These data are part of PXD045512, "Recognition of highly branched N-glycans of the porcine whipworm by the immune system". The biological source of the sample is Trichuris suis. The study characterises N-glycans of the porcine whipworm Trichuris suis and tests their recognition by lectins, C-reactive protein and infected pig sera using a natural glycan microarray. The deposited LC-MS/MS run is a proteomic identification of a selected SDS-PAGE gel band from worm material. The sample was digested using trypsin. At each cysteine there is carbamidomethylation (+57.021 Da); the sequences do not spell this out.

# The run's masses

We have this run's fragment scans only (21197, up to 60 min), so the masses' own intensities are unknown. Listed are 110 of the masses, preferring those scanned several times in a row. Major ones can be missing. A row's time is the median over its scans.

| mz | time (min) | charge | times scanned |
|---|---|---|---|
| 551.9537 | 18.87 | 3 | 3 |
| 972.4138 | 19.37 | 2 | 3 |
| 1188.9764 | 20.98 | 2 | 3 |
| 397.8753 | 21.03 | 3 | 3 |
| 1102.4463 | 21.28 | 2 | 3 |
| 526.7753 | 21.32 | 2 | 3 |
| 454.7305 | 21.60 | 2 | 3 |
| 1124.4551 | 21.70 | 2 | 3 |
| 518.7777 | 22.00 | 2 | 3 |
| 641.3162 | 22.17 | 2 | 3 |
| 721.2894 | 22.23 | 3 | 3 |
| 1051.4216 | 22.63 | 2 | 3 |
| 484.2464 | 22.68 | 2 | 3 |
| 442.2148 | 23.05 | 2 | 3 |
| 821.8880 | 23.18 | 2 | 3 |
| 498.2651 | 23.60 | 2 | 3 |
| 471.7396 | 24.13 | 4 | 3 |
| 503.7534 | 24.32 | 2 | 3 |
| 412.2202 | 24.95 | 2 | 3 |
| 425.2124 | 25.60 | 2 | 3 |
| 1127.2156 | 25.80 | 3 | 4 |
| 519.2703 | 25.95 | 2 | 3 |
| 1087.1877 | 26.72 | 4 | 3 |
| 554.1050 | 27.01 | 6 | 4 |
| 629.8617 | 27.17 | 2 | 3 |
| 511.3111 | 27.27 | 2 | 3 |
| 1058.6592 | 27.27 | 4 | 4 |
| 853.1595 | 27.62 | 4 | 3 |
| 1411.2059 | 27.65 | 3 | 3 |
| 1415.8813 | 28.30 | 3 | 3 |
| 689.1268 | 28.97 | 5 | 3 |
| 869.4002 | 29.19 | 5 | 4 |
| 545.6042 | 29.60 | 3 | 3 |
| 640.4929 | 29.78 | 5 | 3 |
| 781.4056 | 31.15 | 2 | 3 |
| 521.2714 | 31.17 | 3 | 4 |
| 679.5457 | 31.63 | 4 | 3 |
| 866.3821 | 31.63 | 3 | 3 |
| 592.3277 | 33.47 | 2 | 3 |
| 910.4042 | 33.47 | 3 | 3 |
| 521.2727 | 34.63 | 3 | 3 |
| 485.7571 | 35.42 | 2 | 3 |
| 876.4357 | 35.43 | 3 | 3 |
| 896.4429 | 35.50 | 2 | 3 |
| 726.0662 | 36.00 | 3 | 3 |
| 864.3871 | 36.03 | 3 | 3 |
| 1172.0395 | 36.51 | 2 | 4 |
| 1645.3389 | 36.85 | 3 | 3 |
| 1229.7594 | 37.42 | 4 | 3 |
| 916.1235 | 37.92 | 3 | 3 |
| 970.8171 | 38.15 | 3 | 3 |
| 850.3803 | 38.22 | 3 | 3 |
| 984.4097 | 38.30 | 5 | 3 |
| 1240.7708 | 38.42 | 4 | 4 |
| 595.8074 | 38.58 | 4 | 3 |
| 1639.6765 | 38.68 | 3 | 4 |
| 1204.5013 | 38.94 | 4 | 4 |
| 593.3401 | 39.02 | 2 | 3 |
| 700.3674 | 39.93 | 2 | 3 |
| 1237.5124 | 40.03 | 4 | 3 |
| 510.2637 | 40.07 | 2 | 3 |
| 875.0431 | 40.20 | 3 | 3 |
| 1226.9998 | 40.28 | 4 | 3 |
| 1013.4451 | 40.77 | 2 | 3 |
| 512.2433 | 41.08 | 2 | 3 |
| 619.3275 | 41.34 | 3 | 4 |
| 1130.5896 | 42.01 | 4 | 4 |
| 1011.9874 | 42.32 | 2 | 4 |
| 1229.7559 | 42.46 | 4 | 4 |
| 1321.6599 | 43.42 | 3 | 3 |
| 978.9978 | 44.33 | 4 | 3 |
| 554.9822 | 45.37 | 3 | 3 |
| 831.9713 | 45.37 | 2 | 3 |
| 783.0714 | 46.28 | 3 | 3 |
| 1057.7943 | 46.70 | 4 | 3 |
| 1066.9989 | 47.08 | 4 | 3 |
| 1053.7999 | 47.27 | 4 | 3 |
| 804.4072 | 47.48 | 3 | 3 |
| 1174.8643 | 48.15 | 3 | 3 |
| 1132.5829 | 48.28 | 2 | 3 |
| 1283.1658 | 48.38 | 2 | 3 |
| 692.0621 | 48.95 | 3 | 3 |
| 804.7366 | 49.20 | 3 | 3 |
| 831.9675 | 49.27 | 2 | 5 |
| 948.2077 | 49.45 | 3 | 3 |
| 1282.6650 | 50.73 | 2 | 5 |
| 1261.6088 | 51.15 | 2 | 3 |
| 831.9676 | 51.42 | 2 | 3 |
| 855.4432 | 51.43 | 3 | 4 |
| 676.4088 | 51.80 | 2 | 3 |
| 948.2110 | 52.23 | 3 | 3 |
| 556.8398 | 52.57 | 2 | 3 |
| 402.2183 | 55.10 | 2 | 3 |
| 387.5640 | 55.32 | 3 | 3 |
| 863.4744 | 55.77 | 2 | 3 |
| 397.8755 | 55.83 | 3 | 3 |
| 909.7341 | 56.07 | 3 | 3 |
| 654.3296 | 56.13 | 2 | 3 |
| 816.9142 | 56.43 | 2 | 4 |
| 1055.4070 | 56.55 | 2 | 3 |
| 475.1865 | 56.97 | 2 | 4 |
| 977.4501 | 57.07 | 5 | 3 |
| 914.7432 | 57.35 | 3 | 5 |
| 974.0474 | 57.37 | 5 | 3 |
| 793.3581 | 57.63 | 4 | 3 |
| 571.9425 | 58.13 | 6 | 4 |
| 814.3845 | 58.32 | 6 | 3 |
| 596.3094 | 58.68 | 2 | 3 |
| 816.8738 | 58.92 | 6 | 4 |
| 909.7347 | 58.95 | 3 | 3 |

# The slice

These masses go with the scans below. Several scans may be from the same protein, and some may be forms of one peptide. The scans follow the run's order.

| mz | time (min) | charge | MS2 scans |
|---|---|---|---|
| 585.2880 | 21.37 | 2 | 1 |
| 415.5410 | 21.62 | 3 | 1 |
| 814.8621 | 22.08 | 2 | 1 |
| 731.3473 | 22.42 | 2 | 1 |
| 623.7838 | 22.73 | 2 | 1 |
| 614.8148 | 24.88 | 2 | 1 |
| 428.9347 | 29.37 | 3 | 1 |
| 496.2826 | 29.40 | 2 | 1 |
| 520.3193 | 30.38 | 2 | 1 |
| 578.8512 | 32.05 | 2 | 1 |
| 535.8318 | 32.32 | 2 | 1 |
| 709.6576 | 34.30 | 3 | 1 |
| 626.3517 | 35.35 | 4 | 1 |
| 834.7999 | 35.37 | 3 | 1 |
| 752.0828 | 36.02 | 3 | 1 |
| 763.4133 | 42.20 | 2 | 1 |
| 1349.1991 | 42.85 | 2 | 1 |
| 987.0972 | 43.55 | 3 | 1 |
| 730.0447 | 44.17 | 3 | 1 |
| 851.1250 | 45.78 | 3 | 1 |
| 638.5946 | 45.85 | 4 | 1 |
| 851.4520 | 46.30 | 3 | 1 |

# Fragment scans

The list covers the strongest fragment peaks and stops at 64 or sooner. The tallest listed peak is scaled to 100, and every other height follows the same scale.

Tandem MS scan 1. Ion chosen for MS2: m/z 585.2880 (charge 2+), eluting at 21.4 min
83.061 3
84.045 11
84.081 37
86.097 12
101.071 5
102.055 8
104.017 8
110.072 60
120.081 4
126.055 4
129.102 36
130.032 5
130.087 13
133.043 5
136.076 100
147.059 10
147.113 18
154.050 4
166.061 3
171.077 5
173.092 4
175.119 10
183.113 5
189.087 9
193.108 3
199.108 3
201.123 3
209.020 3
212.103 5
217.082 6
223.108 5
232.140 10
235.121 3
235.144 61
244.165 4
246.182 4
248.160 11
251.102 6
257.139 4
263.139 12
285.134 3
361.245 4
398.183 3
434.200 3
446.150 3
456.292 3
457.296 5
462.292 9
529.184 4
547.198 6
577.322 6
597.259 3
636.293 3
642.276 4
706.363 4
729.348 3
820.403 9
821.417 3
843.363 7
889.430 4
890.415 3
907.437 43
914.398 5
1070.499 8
Marked peaks: 147.113 (y(1)), 248.160 (y(2)), 361.245 (y(3)), 462.292 (y(4)), 577.322 (y(5)), 706.363 (y(6)), 820.403 (y(7)), 907.437 (y(8)), 1070.499 (y(9)), 263.139 (b(2)), 129.102 (y(1)-18), 130.087 (y(1)-17), 889.430 (y(8)-18), 890.415 (y(8)-17), 235.144 (a(2)), 189.087 (internal DT-28), 217.082 (internal DT), 223.108 (internal YS-28), 251.102 (internal YS), 446.150 (internal SNED), 84.045 (imm. E-18), 84.081 (imm. K-17), 86.097 (imm. L/I), 102.055 (imm. E), 136.076 (imm. Y)
Sequence: VYSNEDTITK - 0.99
Source protein: eEF-1B gamma (M513_09220, A0A085LY45)

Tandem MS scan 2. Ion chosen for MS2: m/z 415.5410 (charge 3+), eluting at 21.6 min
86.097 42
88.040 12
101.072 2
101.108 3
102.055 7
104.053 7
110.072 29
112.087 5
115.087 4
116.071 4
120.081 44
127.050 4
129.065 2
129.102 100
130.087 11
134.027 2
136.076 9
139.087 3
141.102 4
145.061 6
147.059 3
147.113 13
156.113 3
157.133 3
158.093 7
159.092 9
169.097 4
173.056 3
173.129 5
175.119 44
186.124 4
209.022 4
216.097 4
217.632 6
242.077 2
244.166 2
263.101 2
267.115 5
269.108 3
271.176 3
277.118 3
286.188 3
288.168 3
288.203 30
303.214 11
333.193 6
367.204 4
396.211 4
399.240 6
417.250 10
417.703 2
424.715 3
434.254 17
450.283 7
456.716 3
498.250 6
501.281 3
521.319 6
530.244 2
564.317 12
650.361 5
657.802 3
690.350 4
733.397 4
Marked peaks: 175.119 (y(1)), 303.214 (y(2)), 450.283 (y(3)), 521.319 (y(4)), 650.361 (y(5)), 456.716 (y(7)^2), 186.124 (b(2)), 333.193 (b(3)), 158.093 (y(1)-17), 286.188 (y(2)-17), 733.397 (y(6)-64), 424.715 (y(7)-64^2), 169.097 (b(2)-17), 216.097 (b(4)-17^2), 88.040 (imm. D), 101.108 (imm. K), 102.055 (imm. E), 104.053 (imm. M), 112.087 (imm. R-17), 120.081 (imm. F)
Sequence: GKFDM(+15.99)EAFKR - 0.99
Source protein: eEF-1B gamma (M513_09220, A0A085LY45)

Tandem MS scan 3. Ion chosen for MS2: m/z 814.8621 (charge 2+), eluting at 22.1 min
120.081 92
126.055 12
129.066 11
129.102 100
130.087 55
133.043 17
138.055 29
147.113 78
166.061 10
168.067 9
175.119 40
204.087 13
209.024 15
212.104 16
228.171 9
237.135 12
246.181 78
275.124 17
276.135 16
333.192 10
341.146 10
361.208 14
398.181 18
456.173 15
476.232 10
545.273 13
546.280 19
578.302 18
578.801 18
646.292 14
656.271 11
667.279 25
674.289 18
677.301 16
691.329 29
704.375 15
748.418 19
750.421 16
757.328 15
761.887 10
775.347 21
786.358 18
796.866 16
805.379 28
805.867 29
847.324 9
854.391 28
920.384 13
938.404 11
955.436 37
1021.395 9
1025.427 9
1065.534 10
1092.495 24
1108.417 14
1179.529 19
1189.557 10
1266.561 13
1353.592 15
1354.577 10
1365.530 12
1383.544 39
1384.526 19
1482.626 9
Marked peaks: 147.113 (y(1)), 246.181 (y(2)), 361.208 (y(3)), 476.232 (y(4)), 691.329 (y(6)), 854.391 (y(7)), 955.436 (y(8)), 1092.495 (y(9)), 1179.529 (y(10)), 1266.561 (y(11)), 1353.592 (y(12)), 677.301 (y(12)^2), 786.358 (y(14)^2), 129.066 (b(2)), 276.135 (b(3)), 674.289 (b(7)), 775.347 (b(8)), 938.404 (b(9)), 1025.427 (b(10)), 1383.544 (b(13)), 1482.626 (b(14)), 129.102 (y(1)-18), 130.087 (y(1)-17), 228.171 (y(2)-18), 757.328 (b(8)-18), 920.384 (b(9)-18), 1365.530 (b(13)-18), 646.292 (a(7)), 805.867 (parent-18^2), 120.081 (imm. F)
Sequence: GAFSSSHTYSQDDVK - 0.99
Source protein: Beta-hexosaminidase A (M514_01448, A0A085N7Q2)

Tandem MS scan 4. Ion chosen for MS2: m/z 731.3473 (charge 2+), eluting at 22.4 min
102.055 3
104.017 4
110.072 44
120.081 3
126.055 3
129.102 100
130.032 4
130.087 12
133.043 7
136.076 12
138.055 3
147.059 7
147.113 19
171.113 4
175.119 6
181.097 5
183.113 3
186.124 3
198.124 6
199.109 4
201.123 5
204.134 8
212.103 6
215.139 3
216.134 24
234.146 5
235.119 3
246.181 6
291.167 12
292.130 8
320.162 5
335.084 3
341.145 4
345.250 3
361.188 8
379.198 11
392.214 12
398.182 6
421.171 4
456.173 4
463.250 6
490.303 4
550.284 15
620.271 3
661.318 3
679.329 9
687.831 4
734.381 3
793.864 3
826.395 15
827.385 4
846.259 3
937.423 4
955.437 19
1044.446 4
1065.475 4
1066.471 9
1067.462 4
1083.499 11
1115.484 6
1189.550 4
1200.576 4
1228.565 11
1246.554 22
Marked peaks: 147.113 (y(1)), 204.134 (y(2)), 291.167 (y(3)), 392.214 (y(4)), 463.250 (y(5)), 550.284 (y(6)), 679.329 (y(7)), 826.395 (y(8)), 955.437 (y(9)), 1083.499 (y(10)), 1246.554 (y(11)), 687.831 (y(12)^2), 216.134 (b(2)), 379.198 (b(3)), 129.102 (y(1)-18), 130.087 (y(1)-17), 186.124 (y(2)-18), 661.318 (y(7)-18), 937.423 (y(9)-18), 1066.471 (y(10)-17), 198.124 (b(2)-18), 199.109 (b(2)-17), 361.188 (b(3)-18), 292.130 (internal YQ), 421.171 (internal YQE), 102.055 (imm. E), 120.081 (imm. F), 136.076 (imm. Y)
Sequence: SKYQEFESATSGK - 0.99
Source protein: eEF-1B gamma (M513_09220, A0A085LY45)

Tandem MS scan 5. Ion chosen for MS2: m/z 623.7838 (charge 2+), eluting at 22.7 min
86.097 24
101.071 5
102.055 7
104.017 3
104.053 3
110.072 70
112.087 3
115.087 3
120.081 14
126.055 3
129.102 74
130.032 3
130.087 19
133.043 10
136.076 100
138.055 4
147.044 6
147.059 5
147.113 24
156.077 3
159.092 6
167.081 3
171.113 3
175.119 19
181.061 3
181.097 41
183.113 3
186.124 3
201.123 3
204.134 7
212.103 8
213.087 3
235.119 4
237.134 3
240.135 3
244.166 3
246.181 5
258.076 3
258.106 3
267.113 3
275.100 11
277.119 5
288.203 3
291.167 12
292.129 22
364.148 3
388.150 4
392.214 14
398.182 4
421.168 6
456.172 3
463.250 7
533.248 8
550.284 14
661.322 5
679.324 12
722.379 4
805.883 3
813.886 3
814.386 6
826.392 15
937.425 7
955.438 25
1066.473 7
Relative to scan 4, the neutral mass is about 215.13 Da lighter. Shared peaks include that scan's y(2), y(3), y(4), y(5), y(6), y(7), y(8) and y(9).
Marked peaks: 147.113 (y(1)), 204.134 (y(2)), 291.167 (y(3)), 392.214 (y(4)), 463.250 (y(5)), 550.284 (y(6)), 679.324 (y(7)), 826.392 (y(8)), 955.438 (y(9)), 292.129 (b(2)), 421.168 (b(3)), 129.102 (y(1)-18), 130.087 (y(1)-17), 186.124 (y(2)-18), 661.322 (y(7)-18), 937.425 (y(9)-18), 1066.473 (y(10)-17), 275.100 (b(2)-17), 258.106 (internal QE), 277.119 (internal EF), 364.148 (internal FES), 101.071 (imm. Q), 102.055 (imm. E), 120.081 (imm. F), 136.076 (imm. Y)
Sequence: YQEFESATSGK - 0.99
Source protein: eEF-1B gamma (M513_09220, A0A085LY45)

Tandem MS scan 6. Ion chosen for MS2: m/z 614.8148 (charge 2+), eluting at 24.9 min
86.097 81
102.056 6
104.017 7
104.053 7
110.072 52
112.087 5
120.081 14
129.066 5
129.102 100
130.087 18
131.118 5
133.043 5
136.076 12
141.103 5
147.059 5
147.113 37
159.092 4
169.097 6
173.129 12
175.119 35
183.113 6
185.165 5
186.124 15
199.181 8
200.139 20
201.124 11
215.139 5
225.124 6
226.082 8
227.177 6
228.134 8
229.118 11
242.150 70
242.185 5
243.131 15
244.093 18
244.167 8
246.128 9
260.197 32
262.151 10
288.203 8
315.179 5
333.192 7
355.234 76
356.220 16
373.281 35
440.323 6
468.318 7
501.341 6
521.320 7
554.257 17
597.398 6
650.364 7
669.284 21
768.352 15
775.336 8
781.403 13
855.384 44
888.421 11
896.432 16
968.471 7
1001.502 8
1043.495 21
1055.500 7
Relative to scan 2, this peptide measures about 15.99 Da lighter. Shared peaks include scan 2's b(2), b(3), y(1), y(4) and y(5).
Marked peaks: 175.119 (y(1)), 521.320 (y(4)), 650.364 (y(5)), 781.403 (y(6)), 896.432 (y(7)), 1043.495 (y(8)), 186.124 (b(2)), 333.192 (b(3)), 169.097 (b(2)-17), 315.179 (b(3)-18), 102.056 (imm. E), 104.053 (imm. M), 112.087 (imm. R-17), 120.081 (imm. F)
Sequence: GKFDMEAFKR - 0.90
Source protein: eEF-1B gamma (M513_09220, A0A085LY45)

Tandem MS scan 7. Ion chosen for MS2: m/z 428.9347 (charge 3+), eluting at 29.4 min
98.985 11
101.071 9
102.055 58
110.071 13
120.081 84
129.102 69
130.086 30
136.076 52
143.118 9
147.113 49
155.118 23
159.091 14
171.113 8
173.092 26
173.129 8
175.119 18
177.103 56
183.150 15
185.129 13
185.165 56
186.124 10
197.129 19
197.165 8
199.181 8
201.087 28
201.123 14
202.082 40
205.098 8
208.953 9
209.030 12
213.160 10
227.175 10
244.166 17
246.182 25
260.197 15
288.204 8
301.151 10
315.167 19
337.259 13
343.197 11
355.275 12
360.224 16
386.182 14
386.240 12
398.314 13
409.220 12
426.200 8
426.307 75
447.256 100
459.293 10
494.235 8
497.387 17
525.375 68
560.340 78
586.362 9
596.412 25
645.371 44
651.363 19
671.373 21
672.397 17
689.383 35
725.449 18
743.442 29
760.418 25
Marked peaks: 147.113 (y(1)), 246.182 (y(2)), 360.224 (y(3)), 447.256 (y(4)), 560.340 (y(5)), 689.383 (y(6)), 760.418 (y(7)), 426.307 (b(4)), 525.375 (b(5)), 596.412 (b(6)), 725.449 (b(7)), 129.102 (y(1)-18), 130.086 (y(1)-17), 343.197 (y(3)-17), 671.373 (y(6)-18), 337.259 (b(3)-18), 398.314 (a(4)), 301.151 (internal SNV), 315.167 (internal LSN), 102.055 (imm. E)
Sequence: KLLAVAELSNVK - 0.99
Source protein: eEF-1B gamma (M513_09220, A0A085LY45)

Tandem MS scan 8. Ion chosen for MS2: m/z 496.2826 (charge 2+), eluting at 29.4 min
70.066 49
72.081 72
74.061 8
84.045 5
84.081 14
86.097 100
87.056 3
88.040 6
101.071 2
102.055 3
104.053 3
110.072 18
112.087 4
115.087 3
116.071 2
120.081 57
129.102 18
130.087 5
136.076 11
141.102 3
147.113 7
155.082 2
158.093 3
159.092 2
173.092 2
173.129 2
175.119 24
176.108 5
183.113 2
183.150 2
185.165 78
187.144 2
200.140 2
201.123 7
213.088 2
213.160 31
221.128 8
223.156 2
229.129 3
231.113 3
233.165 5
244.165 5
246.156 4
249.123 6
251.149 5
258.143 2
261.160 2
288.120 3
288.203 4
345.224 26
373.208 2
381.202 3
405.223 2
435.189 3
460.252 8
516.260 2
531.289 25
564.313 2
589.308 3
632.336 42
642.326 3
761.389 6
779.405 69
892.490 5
Marked peaks: 175.119 (y(1)), 246.156 (y(2)), 345.224 (y(3)), 460.252 (y(4)), 531.289 (y(5)), 632.336 (y(6)), 779.405 (y(7)), 892.490 (y(8)), 213.160 (b(2)), 158.093 (y(1)-17), 229.129 (y(2)-17), 761.389 (y(7)-18), 381.202 (y(7)-18^2), 185.165 (a(2)), 155.082 (internal TA-18), 173.092 (internal TA), 221.128 (internal FT-28), 231.113 (internal FT-18), 233.165 (internal LF-28), 249.123 (internal FT), 261.160 (internal LF), 288.120 (internal TAD), 435.189 (internal FTAD), 72.081 (imm. V), 74.061 (imm. T), 86.097 (imm. L/I), 88.040 (imm. D), 112.087 (imm. R-17), 120.081 (imm. F)
Sequence: VLFTADVAR - 0.99
Source protein: Alpha-1,3/1,6-mannosyltransferase ALG2 (M513_03969, A0A085MCV5)

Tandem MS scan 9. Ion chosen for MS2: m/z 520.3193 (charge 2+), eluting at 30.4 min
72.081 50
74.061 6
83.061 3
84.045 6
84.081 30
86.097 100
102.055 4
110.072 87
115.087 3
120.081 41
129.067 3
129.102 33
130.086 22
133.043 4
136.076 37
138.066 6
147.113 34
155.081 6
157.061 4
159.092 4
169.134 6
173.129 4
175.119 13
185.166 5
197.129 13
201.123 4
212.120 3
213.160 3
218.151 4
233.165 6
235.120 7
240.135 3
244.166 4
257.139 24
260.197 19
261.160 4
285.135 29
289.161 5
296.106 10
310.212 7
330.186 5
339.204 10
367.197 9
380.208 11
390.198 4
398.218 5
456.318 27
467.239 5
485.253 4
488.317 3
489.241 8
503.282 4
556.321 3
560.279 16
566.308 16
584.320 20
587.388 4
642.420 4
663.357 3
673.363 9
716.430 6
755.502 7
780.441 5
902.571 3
Marked peaks: 147.113 (y(1)), 260.197 (y(2)), 456.318 (y(4)), 642.420 (y(6)), 755.502 (y(7)), 902.571 (y(8)), 285.135 (b(2)), 398.218 (b(3)), 485.253 (b(4)), 584.320 (b(5)), 780.441 (b(7)), 129.102 (y(1)-18), 130.086 (y(1)-17), 380.208 (b(3)-18), 467.239 (b(4)-18), 566.308 (b(5)-18), 663.357 (b(6)-18), 257.139 (a(2)), 556.321 (a(5)), 169.134 (internal VP-28), 173.129 (internal LS-28), 185.166 (internal VI-28), 197.129 (internal VP), 201.123 (internal LS), 213.160 (internal VI), 233.165 (internal FL-28), 261.160 (internal FL), 310.212 (internal PVI), 72.081 (imm. V), 84.081 (imm. K-17), 86.097 (imm. L/I), 110.072 (imm. H), 120.081 (imm. F)
Sequence: HFLSVPVIK - 0.99
Source protein: Beta-hexosaminidase A (M514_01448, A0A085N7Q2)

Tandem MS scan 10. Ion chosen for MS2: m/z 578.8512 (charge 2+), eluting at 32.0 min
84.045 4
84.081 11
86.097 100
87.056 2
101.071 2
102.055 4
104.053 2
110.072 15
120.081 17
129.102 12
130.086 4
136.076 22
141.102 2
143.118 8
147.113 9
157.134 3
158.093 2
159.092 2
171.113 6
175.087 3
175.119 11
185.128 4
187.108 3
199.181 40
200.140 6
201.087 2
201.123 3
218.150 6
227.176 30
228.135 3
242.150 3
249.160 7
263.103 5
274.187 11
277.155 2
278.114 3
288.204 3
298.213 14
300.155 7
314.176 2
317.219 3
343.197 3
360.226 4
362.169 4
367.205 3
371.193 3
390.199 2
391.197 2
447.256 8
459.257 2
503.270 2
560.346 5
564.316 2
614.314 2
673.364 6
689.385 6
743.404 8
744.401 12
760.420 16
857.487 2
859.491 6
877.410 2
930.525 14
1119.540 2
Relative to scan 7, the neutral mass is about 128.09 Da lighter. The peaks in common include that scan's y(1), y(3), y(4), y(5), y(6) and y(7). Moved by the same mass: scan 7's b(4) to 298.213 (b(3) here).
Marked peaks: 147.113 (y(1)), 360.226 (y(3)), 447.256 (y(4)), 560.346 (y(5)), 689.385 (y(6)), 760.420 (y(7)), 859.491 (y(8)), 930.525 (y(9)), 227.176 (b(2)), 298.213 (b(3)), 129.102 (y(1)-18), 130.086 (y(1)-17), 343.197 (y(3)-17), 199.181 (a(2)), 143.118 (internal AV-28), 157.134 (internal LA-28), 171.113 (internal AV), 185.128 (internal LA), 201.087 (internal AE), 201.123 (internal LS), 242.150 (internal AVA), 300.155 (internal VAE), 371.193 (internal AVAE), 84.045 (imm. E-18), 84.081 (imm. K-17), 86.097 (imm. L/I), 87.056 (imm. N), 102.055 (imm. E)
Sequence: LLAVAELSNVK - 0.99
Source protein: eEF-1B gamma (M513_09220, A0A085LY45)

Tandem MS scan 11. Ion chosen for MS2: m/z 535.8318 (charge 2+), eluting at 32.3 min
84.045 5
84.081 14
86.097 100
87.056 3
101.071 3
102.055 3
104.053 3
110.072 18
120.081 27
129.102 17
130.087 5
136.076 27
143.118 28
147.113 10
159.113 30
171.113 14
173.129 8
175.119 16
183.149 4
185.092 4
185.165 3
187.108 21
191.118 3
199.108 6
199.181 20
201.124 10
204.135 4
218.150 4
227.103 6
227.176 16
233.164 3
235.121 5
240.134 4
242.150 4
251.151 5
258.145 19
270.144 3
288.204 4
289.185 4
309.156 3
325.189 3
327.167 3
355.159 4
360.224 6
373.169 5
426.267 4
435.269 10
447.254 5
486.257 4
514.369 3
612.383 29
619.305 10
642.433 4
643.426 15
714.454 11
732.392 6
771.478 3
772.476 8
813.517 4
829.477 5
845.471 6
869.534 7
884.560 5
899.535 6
Marked peaks: 175.119 (y(1)), 288.204 (y(2)), 714.454 (y(6)), 486.257 (b(5)), 84.045 (imm. E-18), 86.097 (imm. L/I), 102.055 (imm. E)
Sequence: TIAAELAILR - 0.45; or AVAQWLLLR as its M+1 isotope - 0.10
Source protein: Helicase ATP-binding domain-containing protein (M514_25916, A0A085MXG1), if the peptide is right

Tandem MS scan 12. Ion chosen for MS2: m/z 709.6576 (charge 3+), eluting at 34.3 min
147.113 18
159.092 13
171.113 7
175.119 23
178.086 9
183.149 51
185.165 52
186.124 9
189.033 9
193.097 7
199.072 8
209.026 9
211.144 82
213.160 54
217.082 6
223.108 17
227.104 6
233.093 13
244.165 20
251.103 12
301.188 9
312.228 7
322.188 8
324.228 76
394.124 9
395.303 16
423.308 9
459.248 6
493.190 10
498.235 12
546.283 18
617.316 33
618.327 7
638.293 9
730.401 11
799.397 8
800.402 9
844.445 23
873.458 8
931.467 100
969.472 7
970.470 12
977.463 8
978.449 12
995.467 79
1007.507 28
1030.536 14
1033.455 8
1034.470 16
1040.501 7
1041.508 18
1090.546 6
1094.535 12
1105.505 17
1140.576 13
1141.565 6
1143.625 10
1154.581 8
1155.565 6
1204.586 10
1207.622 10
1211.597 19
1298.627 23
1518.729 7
Marked peaks: 175.119 (y(1)), 322.188 (y(2)), 459.248 (y(3)), 546.283 (y(4)), 617.316 (y(5)), 730.401 (y(6)), 844.445 (y(7)), 1007.507 (y(8)), 1154.581 (y(9)), 1211.597 (y(10)), 1298.627 (y(11)), 1518.729 (y(13)), 251.103 (b(2)), 233.093 (b(2)-18), 223.108 (a(2))
Sequence: YSESAAGYSGFYNIASHFR - 0.99
Source protein: Glycosyl hydrolase family 13 catalytic domain-containing protein (M514_02264, A0A085NKW1)

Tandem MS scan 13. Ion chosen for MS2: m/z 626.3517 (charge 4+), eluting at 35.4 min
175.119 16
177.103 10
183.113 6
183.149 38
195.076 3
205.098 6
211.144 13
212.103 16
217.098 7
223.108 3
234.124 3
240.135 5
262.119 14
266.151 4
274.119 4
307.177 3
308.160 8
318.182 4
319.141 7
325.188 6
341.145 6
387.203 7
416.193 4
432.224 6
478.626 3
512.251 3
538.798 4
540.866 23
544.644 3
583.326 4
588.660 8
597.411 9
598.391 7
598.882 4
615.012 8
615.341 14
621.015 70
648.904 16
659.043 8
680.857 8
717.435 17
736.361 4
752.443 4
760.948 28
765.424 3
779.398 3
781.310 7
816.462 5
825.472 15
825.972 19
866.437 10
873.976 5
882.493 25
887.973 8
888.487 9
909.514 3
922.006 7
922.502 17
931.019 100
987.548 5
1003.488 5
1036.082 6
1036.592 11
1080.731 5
Marked peaks: 175.119 (y(1)), 597.411 (y(5)), 1080.731 (y(9)), 540.866 (y(9)^2), 648.904 (y(11)^2), 717.435 (y(12)^2), 478.626 (y(12)^3), 760.948 (y(13)^2), 825.472 (y(14)^2), 882.493 (y(15)^2), 588.660 (y(15)^3), 931.019 (y(16)^2), 621.015 (y(16)^3), 1036.082 (y(18)^2), 318.182 (b(3)), 432.224 (b(4)), 752.443 (y(13)-17^2), 816.462 (y(14)-18^2), 873.976 (y(15)-17^2), 922.006 (y(16)-18^2), 922.502 (y(16)-17^2), 512.251 (b(5)-17), 866.437 (b(16)-18^2), 177.103 (internal GF-28), 183.149 (internal PL-28), 205.098 (internal GF), 211.144 (internal PL), 212.103 (internal NP), 234.124 (internal FN-28), 262.119 (internal FN), 319.141 (internal GFN), 325.188 (internal NPL), 341.145 (internal PNE), 416.193 (internal GFNP), 825.972 (y(14)^2 13C), 1036.592 (y(18)^2 13C)
Sequence: LGFNPLPNESHTDTLLRPIVLR - 0.99
Source protein: Uncharacterized protein (M513_10445, A0A085LUL5)

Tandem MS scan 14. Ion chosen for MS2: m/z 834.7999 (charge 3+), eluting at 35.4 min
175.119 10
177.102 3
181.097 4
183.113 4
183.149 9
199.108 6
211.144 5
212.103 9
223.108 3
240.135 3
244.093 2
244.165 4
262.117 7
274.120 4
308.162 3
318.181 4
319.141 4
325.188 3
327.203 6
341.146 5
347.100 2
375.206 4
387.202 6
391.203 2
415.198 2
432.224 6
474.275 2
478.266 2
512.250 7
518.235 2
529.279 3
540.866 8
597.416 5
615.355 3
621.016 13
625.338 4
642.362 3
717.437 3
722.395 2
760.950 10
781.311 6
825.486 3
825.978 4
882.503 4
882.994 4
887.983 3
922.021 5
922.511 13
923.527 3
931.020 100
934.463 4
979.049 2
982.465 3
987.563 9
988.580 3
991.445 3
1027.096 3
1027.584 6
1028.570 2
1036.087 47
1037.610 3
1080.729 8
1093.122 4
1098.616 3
The same neutral mass as scan 13, at another charge and at about the same time. Recurring here: scan 13's y(5), y(9), y(9)^2, y(12)^2, y(13)^2, y(15)^2, y(16)^2 and y(18)^2.
Marked peaks: 175.119 (y(1)), 597.416 (y(5)), 1080.729 (y(9)), 540.866 (y(9)^2), 717.437 (y(12)^2), 760.950 (y(13)^2), 882.503 (y(15)^2), 931.020 (y(16)^2), 987.563 (y(17)^2), 1036.087 (y(18)^2), 1093.122 (y(19)^2), 318.181 (b(3)), 432.224 (b(4)), 529.279 (b(5)), 642.362 (b(6)), 922.021 (y(16)-18^2), 922.511 (y(16)-17^2), 979.049 (y(17)-17^2), 1027.096 (y(18)-18^2), 1027.584 (y(18)-17^2), 415.198 (b(4)-17), 512.250 (b(5)-17), 625.338 (b(6)-17), 722.395 (b(7)-17), 183.149 (internal PL-28), 211.144 (internal PL), 212.103 (internal NP), 244.093 (internal NE), 262.117 (internal FN), 319.141 (internal GFN), 325.188 (internal NPL), 341.146 (internal PNE)
Sequence: LGFNPLPNESHTDTLLRPIVLR - 0.99
Source protein: Uncharacterized protein (M513_10445, A0A085LUL5)

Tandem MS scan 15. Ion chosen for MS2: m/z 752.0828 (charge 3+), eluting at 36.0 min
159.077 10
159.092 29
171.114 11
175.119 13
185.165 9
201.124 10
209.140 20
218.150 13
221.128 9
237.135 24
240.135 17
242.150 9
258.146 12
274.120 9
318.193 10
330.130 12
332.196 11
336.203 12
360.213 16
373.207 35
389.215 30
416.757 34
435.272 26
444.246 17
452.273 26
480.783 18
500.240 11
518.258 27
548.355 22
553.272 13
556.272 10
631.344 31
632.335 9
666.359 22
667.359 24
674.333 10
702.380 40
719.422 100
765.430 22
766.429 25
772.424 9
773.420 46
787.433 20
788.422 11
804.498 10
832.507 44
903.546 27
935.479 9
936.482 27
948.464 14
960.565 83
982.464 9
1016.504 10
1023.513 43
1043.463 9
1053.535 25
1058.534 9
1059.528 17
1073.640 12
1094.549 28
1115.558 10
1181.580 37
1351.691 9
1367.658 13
Marked peaks: 218.150 (y(2)), 332.196 (y(3)), 389.215 (y(4)), 772.424 (y(8)), 935.479 (y(9)), 237.135 (b(2)), 336.203 (b(3)), 435.272 (b(4)), 548.355 (b(5)), 719.422 (b(8)), 360.213 (b(8)^2), 832.507 (b(9)), 416.757 (b(9)^2), 903.546 (b(10)), 452.273 (b(10)^2), 960.565 (b(11)), 480.783 (b(11)^2), 1073.640 (b(12)), 201.124 (y(2)-17), 500.240 (y(5)-17), 702.380 (y(15)-18^2), 787.433 (y(17)-18^2), 318.193 (b(3)-18), 209.140 (a(2)), 159.077 (internal SA), 171.114 (internal IG), 240.135 (internal GLS-18), 242.150 (internal LQ), 258.146 (internal GLS), 936.482 (y(9) 13C)
Sequence: HVVVIGGGLAGLSASYAALQGNAK as its M+1 isotope - 0.90
Source protein: fumarate reductase (NADH) (M513_05825, A0A085NAE4)
Probably mixed in: HNSTLLVVDDVGDVLTEAPEK/3 at m/z 751.06, with 373.207 (y(3)), 444.246 (y(4)), 553.272 (b(5)), 666.359 (b(6)), 674.333 (y(6)), 765.430 (b(7)), 1058.534 (y(10)), 1094.549 (b(10))

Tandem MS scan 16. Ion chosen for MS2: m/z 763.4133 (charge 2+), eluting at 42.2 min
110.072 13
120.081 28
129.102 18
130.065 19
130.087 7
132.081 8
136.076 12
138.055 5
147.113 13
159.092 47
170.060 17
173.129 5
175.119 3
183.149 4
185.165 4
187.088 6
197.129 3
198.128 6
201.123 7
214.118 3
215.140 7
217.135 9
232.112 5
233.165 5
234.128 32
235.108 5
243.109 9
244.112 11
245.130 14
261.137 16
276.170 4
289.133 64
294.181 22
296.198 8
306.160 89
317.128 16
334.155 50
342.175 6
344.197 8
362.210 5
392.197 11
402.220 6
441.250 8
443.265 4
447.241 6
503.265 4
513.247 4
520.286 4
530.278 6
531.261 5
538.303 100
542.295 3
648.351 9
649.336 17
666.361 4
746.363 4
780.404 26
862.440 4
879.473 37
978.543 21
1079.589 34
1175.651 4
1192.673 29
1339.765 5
Marked peaks: 147.113 (y(1)), 294.181 (y(2)), 441.250 (y(3)), 538.303 (y(4)), 666.361 (y(5)), 780.404 (y(6)), 879.473 (y(7)), 978.543 (y(8)), 1079.589 (y(9)), 1192.673 (y(10)), 334.155 (b(2)), 447.241 (b(3)), 129.102 (y(1)-18), 130.087 (y(1)-17), 276.170 (y(2)-18), 649.336 (y(5)-17), 862.440 (y(7)-17), 1175.651 (y(10)-17), 530.278 (b(4)-18), 306.160 (a(2)), 173.129 (internal TV-28), 197.129 (internal LT-18), 201.123 (internal TV), 214.118 (internal VN), 215.140 (internal LT), 217.135 (internal PF-28), 243.109 (internal NQ), 245.130 (internal PF), 342.175 (internal VNQ), 344.197 (internal FLT-18), 362.210 (internal FLT), 392.197 (internal PFF), 120.081 (imm. F), 159.092 (imm. W)
Sequence: WFLTVVNQPFFK - 0.99
Source protein: eEF-1B gamma (M513_09220, A0A085LY45)

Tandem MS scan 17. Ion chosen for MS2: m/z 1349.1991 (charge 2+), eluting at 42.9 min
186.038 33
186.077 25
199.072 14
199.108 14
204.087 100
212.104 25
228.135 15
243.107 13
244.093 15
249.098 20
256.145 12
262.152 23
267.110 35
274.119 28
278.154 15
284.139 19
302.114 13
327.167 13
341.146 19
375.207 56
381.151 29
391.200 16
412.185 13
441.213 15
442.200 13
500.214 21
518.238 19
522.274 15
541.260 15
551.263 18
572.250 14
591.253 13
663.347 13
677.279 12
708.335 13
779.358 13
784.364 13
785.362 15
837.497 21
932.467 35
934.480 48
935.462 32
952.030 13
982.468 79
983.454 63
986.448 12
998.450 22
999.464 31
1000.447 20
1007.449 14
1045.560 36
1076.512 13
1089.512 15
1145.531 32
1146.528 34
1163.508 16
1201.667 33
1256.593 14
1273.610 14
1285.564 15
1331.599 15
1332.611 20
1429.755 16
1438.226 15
Marked peaks: none
Sequence: none found

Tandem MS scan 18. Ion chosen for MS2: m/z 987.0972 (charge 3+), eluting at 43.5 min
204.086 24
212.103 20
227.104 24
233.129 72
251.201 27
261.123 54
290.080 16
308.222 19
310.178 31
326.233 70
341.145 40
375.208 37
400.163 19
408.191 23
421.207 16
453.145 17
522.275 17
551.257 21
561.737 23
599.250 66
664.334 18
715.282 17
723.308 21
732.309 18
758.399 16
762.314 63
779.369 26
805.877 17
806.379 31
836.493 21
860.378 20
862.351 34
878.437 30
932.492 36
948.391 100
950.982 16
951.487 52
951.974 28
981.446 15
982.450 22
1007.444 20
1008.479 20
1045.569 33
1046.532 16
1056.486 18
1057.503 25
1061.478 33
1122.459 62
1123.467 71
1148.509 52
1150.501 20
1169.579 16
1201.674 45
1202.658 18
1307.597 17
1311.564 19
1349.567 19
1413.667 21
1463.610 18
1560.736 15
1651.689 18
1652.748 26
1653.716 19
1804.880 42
Marked peaks: 310.178 (y(2)), 599.250 (y(4)), 762.314 (y(5)), 948.391 (y(6)), 1061.478 (y(7)), 1148.509 (y(8)), 1311.564 (y(9)), 421.207 (y(3)-18), 400.163 (internal HFD), 408.191 (internal PYF), 453.145 (internal YCE), 860.378 (internal PYFWEH)
Sequence: ALPYFWEHFDPEN(+0.98)YSIWYCEYK as its M+1 isotope - 0.55; or ALPYFWEHFDPENYSIWYCEYK as its M+2 isotope - 0.35
Source protein: eEF-1B gamma (M513_09220, A0A085LY45)

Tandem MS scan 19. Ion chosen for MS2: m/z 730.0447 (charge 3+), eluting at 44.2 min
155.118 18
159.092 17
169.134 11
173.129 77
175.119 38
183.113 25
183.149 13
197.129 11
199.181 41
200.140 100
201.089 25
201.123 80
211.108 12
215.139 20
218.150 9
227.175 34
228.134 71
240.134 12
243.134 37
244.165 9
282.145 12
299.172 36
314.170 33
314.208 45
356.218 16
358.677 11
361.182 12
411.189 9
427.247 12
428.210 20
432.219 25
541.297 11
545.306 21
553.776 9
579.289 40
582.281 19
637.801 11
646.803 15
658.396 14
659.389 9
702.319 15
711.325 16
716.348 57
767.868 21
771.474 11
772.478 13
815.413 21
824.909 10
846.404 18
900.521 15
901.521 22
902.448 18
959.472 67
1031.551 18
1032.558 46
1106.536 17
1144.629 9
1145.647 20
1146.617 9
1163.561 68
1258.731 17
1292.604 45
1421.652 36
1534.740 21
Marked peaks: 175.119 (y(1)), 361.182 (y(3)), 432.219 (y(4)), 579.289 (y(5)), 716.348 (y(6)), 358.677 (y(6)^2), 815.413 (y(7)), 902.448 (y(8)), 959.472 (y(9)), 1106.536 (y(10)), 553.776 (y(10)^2), 1163.561 (y(11)), 582.281 (y(11)^2), 1292.604 (y(12)), 646.803 (y(12)^2), 1421.652 (y(13)), 711.325 (y(13)^2), 1534.740 (y(14)), 767.868 (y(14)^2), 228.134 (b(2)), 299.172 (b(3)), 428.210 (b(4)), 541.297 (b(5)), 637.801 (y(12)-18^2), 702.319 (y(13)-18^2), 211.108 (b(2)-17), 282.145 (b(3)-17), 411.189 (b(4)-17), 200.140 (a(2)), 199.181 (internal LL-28), 201.089 (internal AE), 215.139 (internal EL-28), 227.175 (internal LL), 243.134 (internal EL), 314.170 (internal LAE), 356.218 (internal ELL)
Sequence: NLAELLLEEGFGSVHFAADR - 0.90
Source protein: Staphylococcal nuclease domain-containing protein 1 (M513_04860, A0A085NUH9)

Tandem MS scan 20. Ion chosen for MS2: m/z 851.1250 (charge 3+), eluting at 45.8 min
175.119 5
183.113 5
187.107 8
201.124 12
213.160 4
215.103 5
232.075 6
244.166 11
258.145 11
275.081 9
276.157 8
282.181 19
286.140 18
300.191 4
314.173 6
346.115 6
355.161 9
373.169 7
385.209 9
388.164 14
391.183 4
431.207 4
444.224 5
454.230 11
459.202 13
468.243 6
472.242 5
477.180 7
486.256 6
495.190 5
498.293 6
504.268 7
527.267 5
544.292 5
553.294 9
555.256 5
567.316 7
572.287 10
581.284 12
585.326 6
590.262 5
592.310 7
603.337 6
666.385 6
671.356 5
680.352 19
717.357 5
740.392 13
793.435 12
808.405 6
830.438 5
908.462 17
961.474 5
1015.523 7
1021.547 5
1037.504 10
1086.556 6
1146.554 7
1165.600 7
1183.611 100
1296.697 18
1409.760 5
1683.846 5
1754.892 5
Marked peaks: 276.157 (y(2)), 391.183 (y(3)), 504.268 (y(4)), 603.337 (y(5)), 740.392 (y(6)), 1015.523 (y(8)), 1086.556 (y(9)), 1183.611 (y(10)), 592.310 (y(10)^2), 1296.697 (y(11)), 1683.846 (y(14)), 1754.892 (y(15)), 201.124 (b(2)), 300.191 (b(3)), 486.256 (b(5)), 585.326 (b(6)), 258.145 (y(2)-18), 373.169 (y(3)-18), 1165.600 (y(10)-18), 183.113 (b(2)-18), 282.181 (b(3)-18), 468.243 (b(5)-18), 567.316 (b(6)-18), 666.385 (b(7)-18), 187.107 (internal SV), 213.160 (internal VL), 215.103 (internal DV), 232.075 (internal AC), 275.081 (internal CN), 286.140 (internal VAD), 314.173 (internal DVV), 346.115 (internal ACN), 385.209 (internal VADV), 388.164 (internal CNL), 444.224 (internal PAFQ), 459.202 (internal LACN), 581.284 (internal PAFQH), 680.352 (internal PAFQHV)
Sequence: LSVADVVLACNLLPAFQHVLDEK - 0.99
Source protein: eEF-1B gamma (M513_09220, A0A085LY45)

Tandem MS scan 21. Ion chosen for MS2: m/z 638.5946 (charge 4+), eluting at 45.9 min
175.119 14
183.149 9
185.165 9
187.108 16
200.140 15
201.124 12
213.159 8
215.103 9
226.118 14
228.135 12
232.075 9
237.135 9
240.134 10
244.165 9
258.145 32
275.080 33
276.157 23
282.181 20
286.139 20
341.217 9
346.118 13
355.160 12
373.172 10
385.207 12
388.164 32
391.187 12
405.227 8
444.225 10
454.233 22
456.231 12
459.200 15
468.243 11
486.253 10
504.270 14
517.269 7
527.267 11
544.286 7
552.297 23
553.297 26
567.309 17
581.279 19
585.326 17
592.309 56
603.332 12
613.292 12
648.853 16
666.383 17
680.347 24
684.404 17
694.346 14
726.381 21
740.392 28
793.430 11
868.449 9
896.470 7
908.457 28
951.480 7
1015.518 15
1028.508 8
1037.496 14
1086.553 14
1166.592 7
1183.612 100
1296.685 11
Same neutral mass as scan 20, in a different charge state and at about the same time. Shared peaks include that scan's y(4), y(5), y(6), y(8), y(9), y(10), y(10)^2 and y(11).
Marked peaks: 276.157 (y(2)), 391.187 (y(3)), 504.270 (y(4)), 603.332 (y(5)), 740.392 (y(6)), 868.449 (y(7)), 1015.518 (y(8)), 1086.553 (y(9)), 1183.612 (y(10)), 592.309 (y(10)^2), 1296.685 (y(11)), 648.853 (y(11)^2), 201.124 (b(2)), 486.253 (b(5)), 585.326 (b(6)), 684.404 (b(7)), 258.145 (y(2)-18), 373.172 (y(3)-18), 1166.592 (y(10)-17), 282.181 (b(3)-18), 468.243 (b(5)-18), 567.309 (b(6)-18), 666.383 (b(7)-18), 185.165 (internal VL-28), 187.108 (internal SV), 200.140 (internal NL-28), 213.159 (internal VL), 215.103 (internal DV), 228.135 (internal NL), 232.075 (internal AC), 237.135 (internal HV), 275.080 (internal CN), 286.139 (internal VAD), 341.217 (internal NLL), 346.118 (internal ACN), 385.207 (internal VADV), 388.164 (internal CNL), 444.225 (internal VLAC), 459.200 (internal LACN), 581.279 (internal PAFQH), 680.347 (internal PAFQHV)
Sequence: LSVADVVLACNLLPAFQHVLDEK - 0.99
Source protein: eEF-1B gamma (M513_09220, A0A085LY45)

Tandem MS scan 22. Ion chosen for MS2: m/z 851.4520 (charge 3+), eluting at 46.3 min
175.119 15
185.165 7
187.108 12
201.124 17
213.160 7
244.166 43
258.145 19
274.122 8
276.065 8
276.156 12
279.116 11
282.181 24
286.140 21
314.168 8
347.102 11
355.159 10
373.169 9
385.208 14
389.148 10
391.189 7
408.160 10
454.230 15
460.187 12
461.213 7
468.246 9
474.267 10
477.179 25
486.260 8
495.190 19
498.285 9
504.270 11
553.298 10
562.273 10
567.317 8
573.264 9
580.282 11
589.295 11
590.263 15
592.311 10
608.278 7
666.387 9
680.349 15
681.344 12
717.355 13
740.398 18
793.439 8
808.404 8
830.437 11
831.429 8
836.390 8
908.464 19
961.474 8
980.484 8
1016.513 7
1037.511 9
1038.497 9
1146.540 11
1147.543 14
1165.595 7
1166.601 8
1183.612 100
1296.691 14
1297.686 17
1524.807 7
Compared with scan 20, this peptide measures about 0.98 Da heavier. Recurring here: that scan's b(5), y(2), y(3), y(4), y(6), y(10), y(10)^2 and y(11).
Marked peaks: 276.156 (y(2)), 391.189 (y(3)), 504.270 (y(4)), 740.398 (y(6)), 1183.612 (y(10)), 592.311 (y(10)^2), 1296.691 (y(11)), 1524.807 (y(13)), 201.124 (b(2)), 486.260 (b(5)), 258.145 (y(2)-18), 373.169 (y(3)-18), 1165.595 (y(10)-18), 1166.601 (y(10)-17), 282.181 (b(3)-18), 468.246 (b(5)-18), 567.317 (b(6)-18), 666.387 (b(7)-18), 286.140 (internal VAD), 347.102 (internal ACN(+0.98)), 385.208 (internal VADV), 389.148 (internal CN(+0.98)L), 460.187 (internal LACN(+0.98)), 680.349 (internal PAFQHV), 1297.686 (y(11) 13C)
Sequence: LSVADVVLACN(+0.98)LLPAFQHVLDEK - 0.80
Source protein: eEF-1B gamma (M513_09220, A0A085LY45), if the peptide is right

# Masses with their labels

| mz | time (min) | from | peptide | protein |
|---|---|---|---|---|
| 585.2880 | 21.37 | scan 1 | VYSNEDTITK | eEF-1B gamma (A0A085LY45) |
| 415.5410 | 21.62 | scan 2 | GKFDM(+15.99)EAFKR | eEF-1B gamma (A0A085LY45) |
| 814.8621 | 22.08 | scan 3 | GAFSSSHTYSQDDVK | Beta-hexosaminidase A (A0A085N7Q2) |
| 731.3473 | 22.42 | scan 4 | SKYQEFESATSGK | eEF-1B gamma (A0A085LY45) |
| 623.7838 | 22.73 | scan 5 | YQEFESATSGK | eEF-1B gamma (A0A085LY45) |
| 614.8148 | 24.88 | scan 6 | GKFDMEAFKR | eEF-1B gamma (A0A085LY45) |
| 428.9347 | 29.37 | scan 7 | KLLAVAELSNVK | eEF-1B gamma (A0A085LY45) |
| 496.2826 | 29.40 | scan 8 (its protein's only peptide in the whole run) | VLFTADVAR | Alpha-1,3/1,6-mannosyltransferase ALG2 (A0A085MCV5) (rests on one peptide) |
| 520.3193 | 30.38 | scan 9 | HFLSVPVIK | Beta-hexosaminidase A (A0A085N7Q2) |
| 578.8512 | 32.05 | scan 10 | LLAVAELSNVK | eEF-1B gamma (A0A085LY45) |
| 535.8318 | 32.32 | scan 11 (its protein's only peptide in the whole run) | TIAAELAILR (only a guess) | Helicase ATP-binding domain-containing protein (A0A085MXG1), if the peptide is right (rests on one peptide) |
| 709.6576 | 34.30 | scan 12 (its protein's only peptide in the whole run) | YSESAAGYSGFYNIASHFR | Glycosyl hydrolase family 13 catalytic domain-containing protein (A0A085NKW1) (rests on one peptide) |
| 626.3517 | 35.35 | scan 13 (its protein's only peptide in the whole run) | LGFNPLPNESHTDTLLRPIVLR | Uncharacterized protein (A0A085LUL5) (rests on one peptide) |
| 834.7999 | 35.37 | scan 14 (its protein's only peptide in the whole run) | LGFNPLPNESHTDTLLRPIVLR | Uncharacterized protein (A0A085LUL5) (rests on one peptide) |
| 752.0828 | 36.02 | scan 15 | HVVVIGGGLAGLSASYAALQGNAK as its M+1 isotope | fumarate reductase (NADH) (A0A085NAE4) |
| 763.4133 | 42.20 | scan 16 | WFLTVVNQPFFK | eEF-1B gamma (A0A085LY45) |
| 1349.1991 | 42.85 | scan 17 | unlabelled | - |
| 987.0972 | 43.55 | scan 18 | ALPYFWEHFDPEN(+0.98)YSIWYCEYK as its M+1 isotope (uncertain) | eEF-1B gamma (A0A085LY45) |
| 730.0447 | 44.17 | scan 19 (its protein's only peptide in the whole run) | NLAELLLEEGFGSVHFAADR | Staphylococcal nuclease domain-containing protein 1 (A0A085NUH9) (rests on one peptide) |
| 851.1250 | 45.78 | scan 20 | LSVADVVLACNLLPAFQHVLDEK | eEF-1B gamma (A0A085LY45) |
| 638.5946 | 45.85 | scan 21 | LSVADVVLACNLLPAFQHVLDEK | eEF-1B gamma (A0A085LY45) |
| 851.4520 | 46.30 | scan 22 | LSVADVVLACN(+0.98)LLPAFQHVLDEK (uncertain) | eEF-1B gamma (A0A085LY45), if the peptide is right |

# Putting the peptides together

- Scans 1, 2, 4, 5, 6, 7, 10, 16, 18, 20 and 21: 9 peptides of eEF-1B gamma (M513_09220, A0A085LY45). These scans cover residues 18-29, 148-170, 181-192, 210-222 and 269-310 of its 687 residues. Scan 22 may belong here too.
- Scans 3 and 9: 2 peptides of Beta-hexosaminidase A (M514_01448, A0A085N7Q2). These scans cover residues 198-206 and 244-258 of its 717 residues.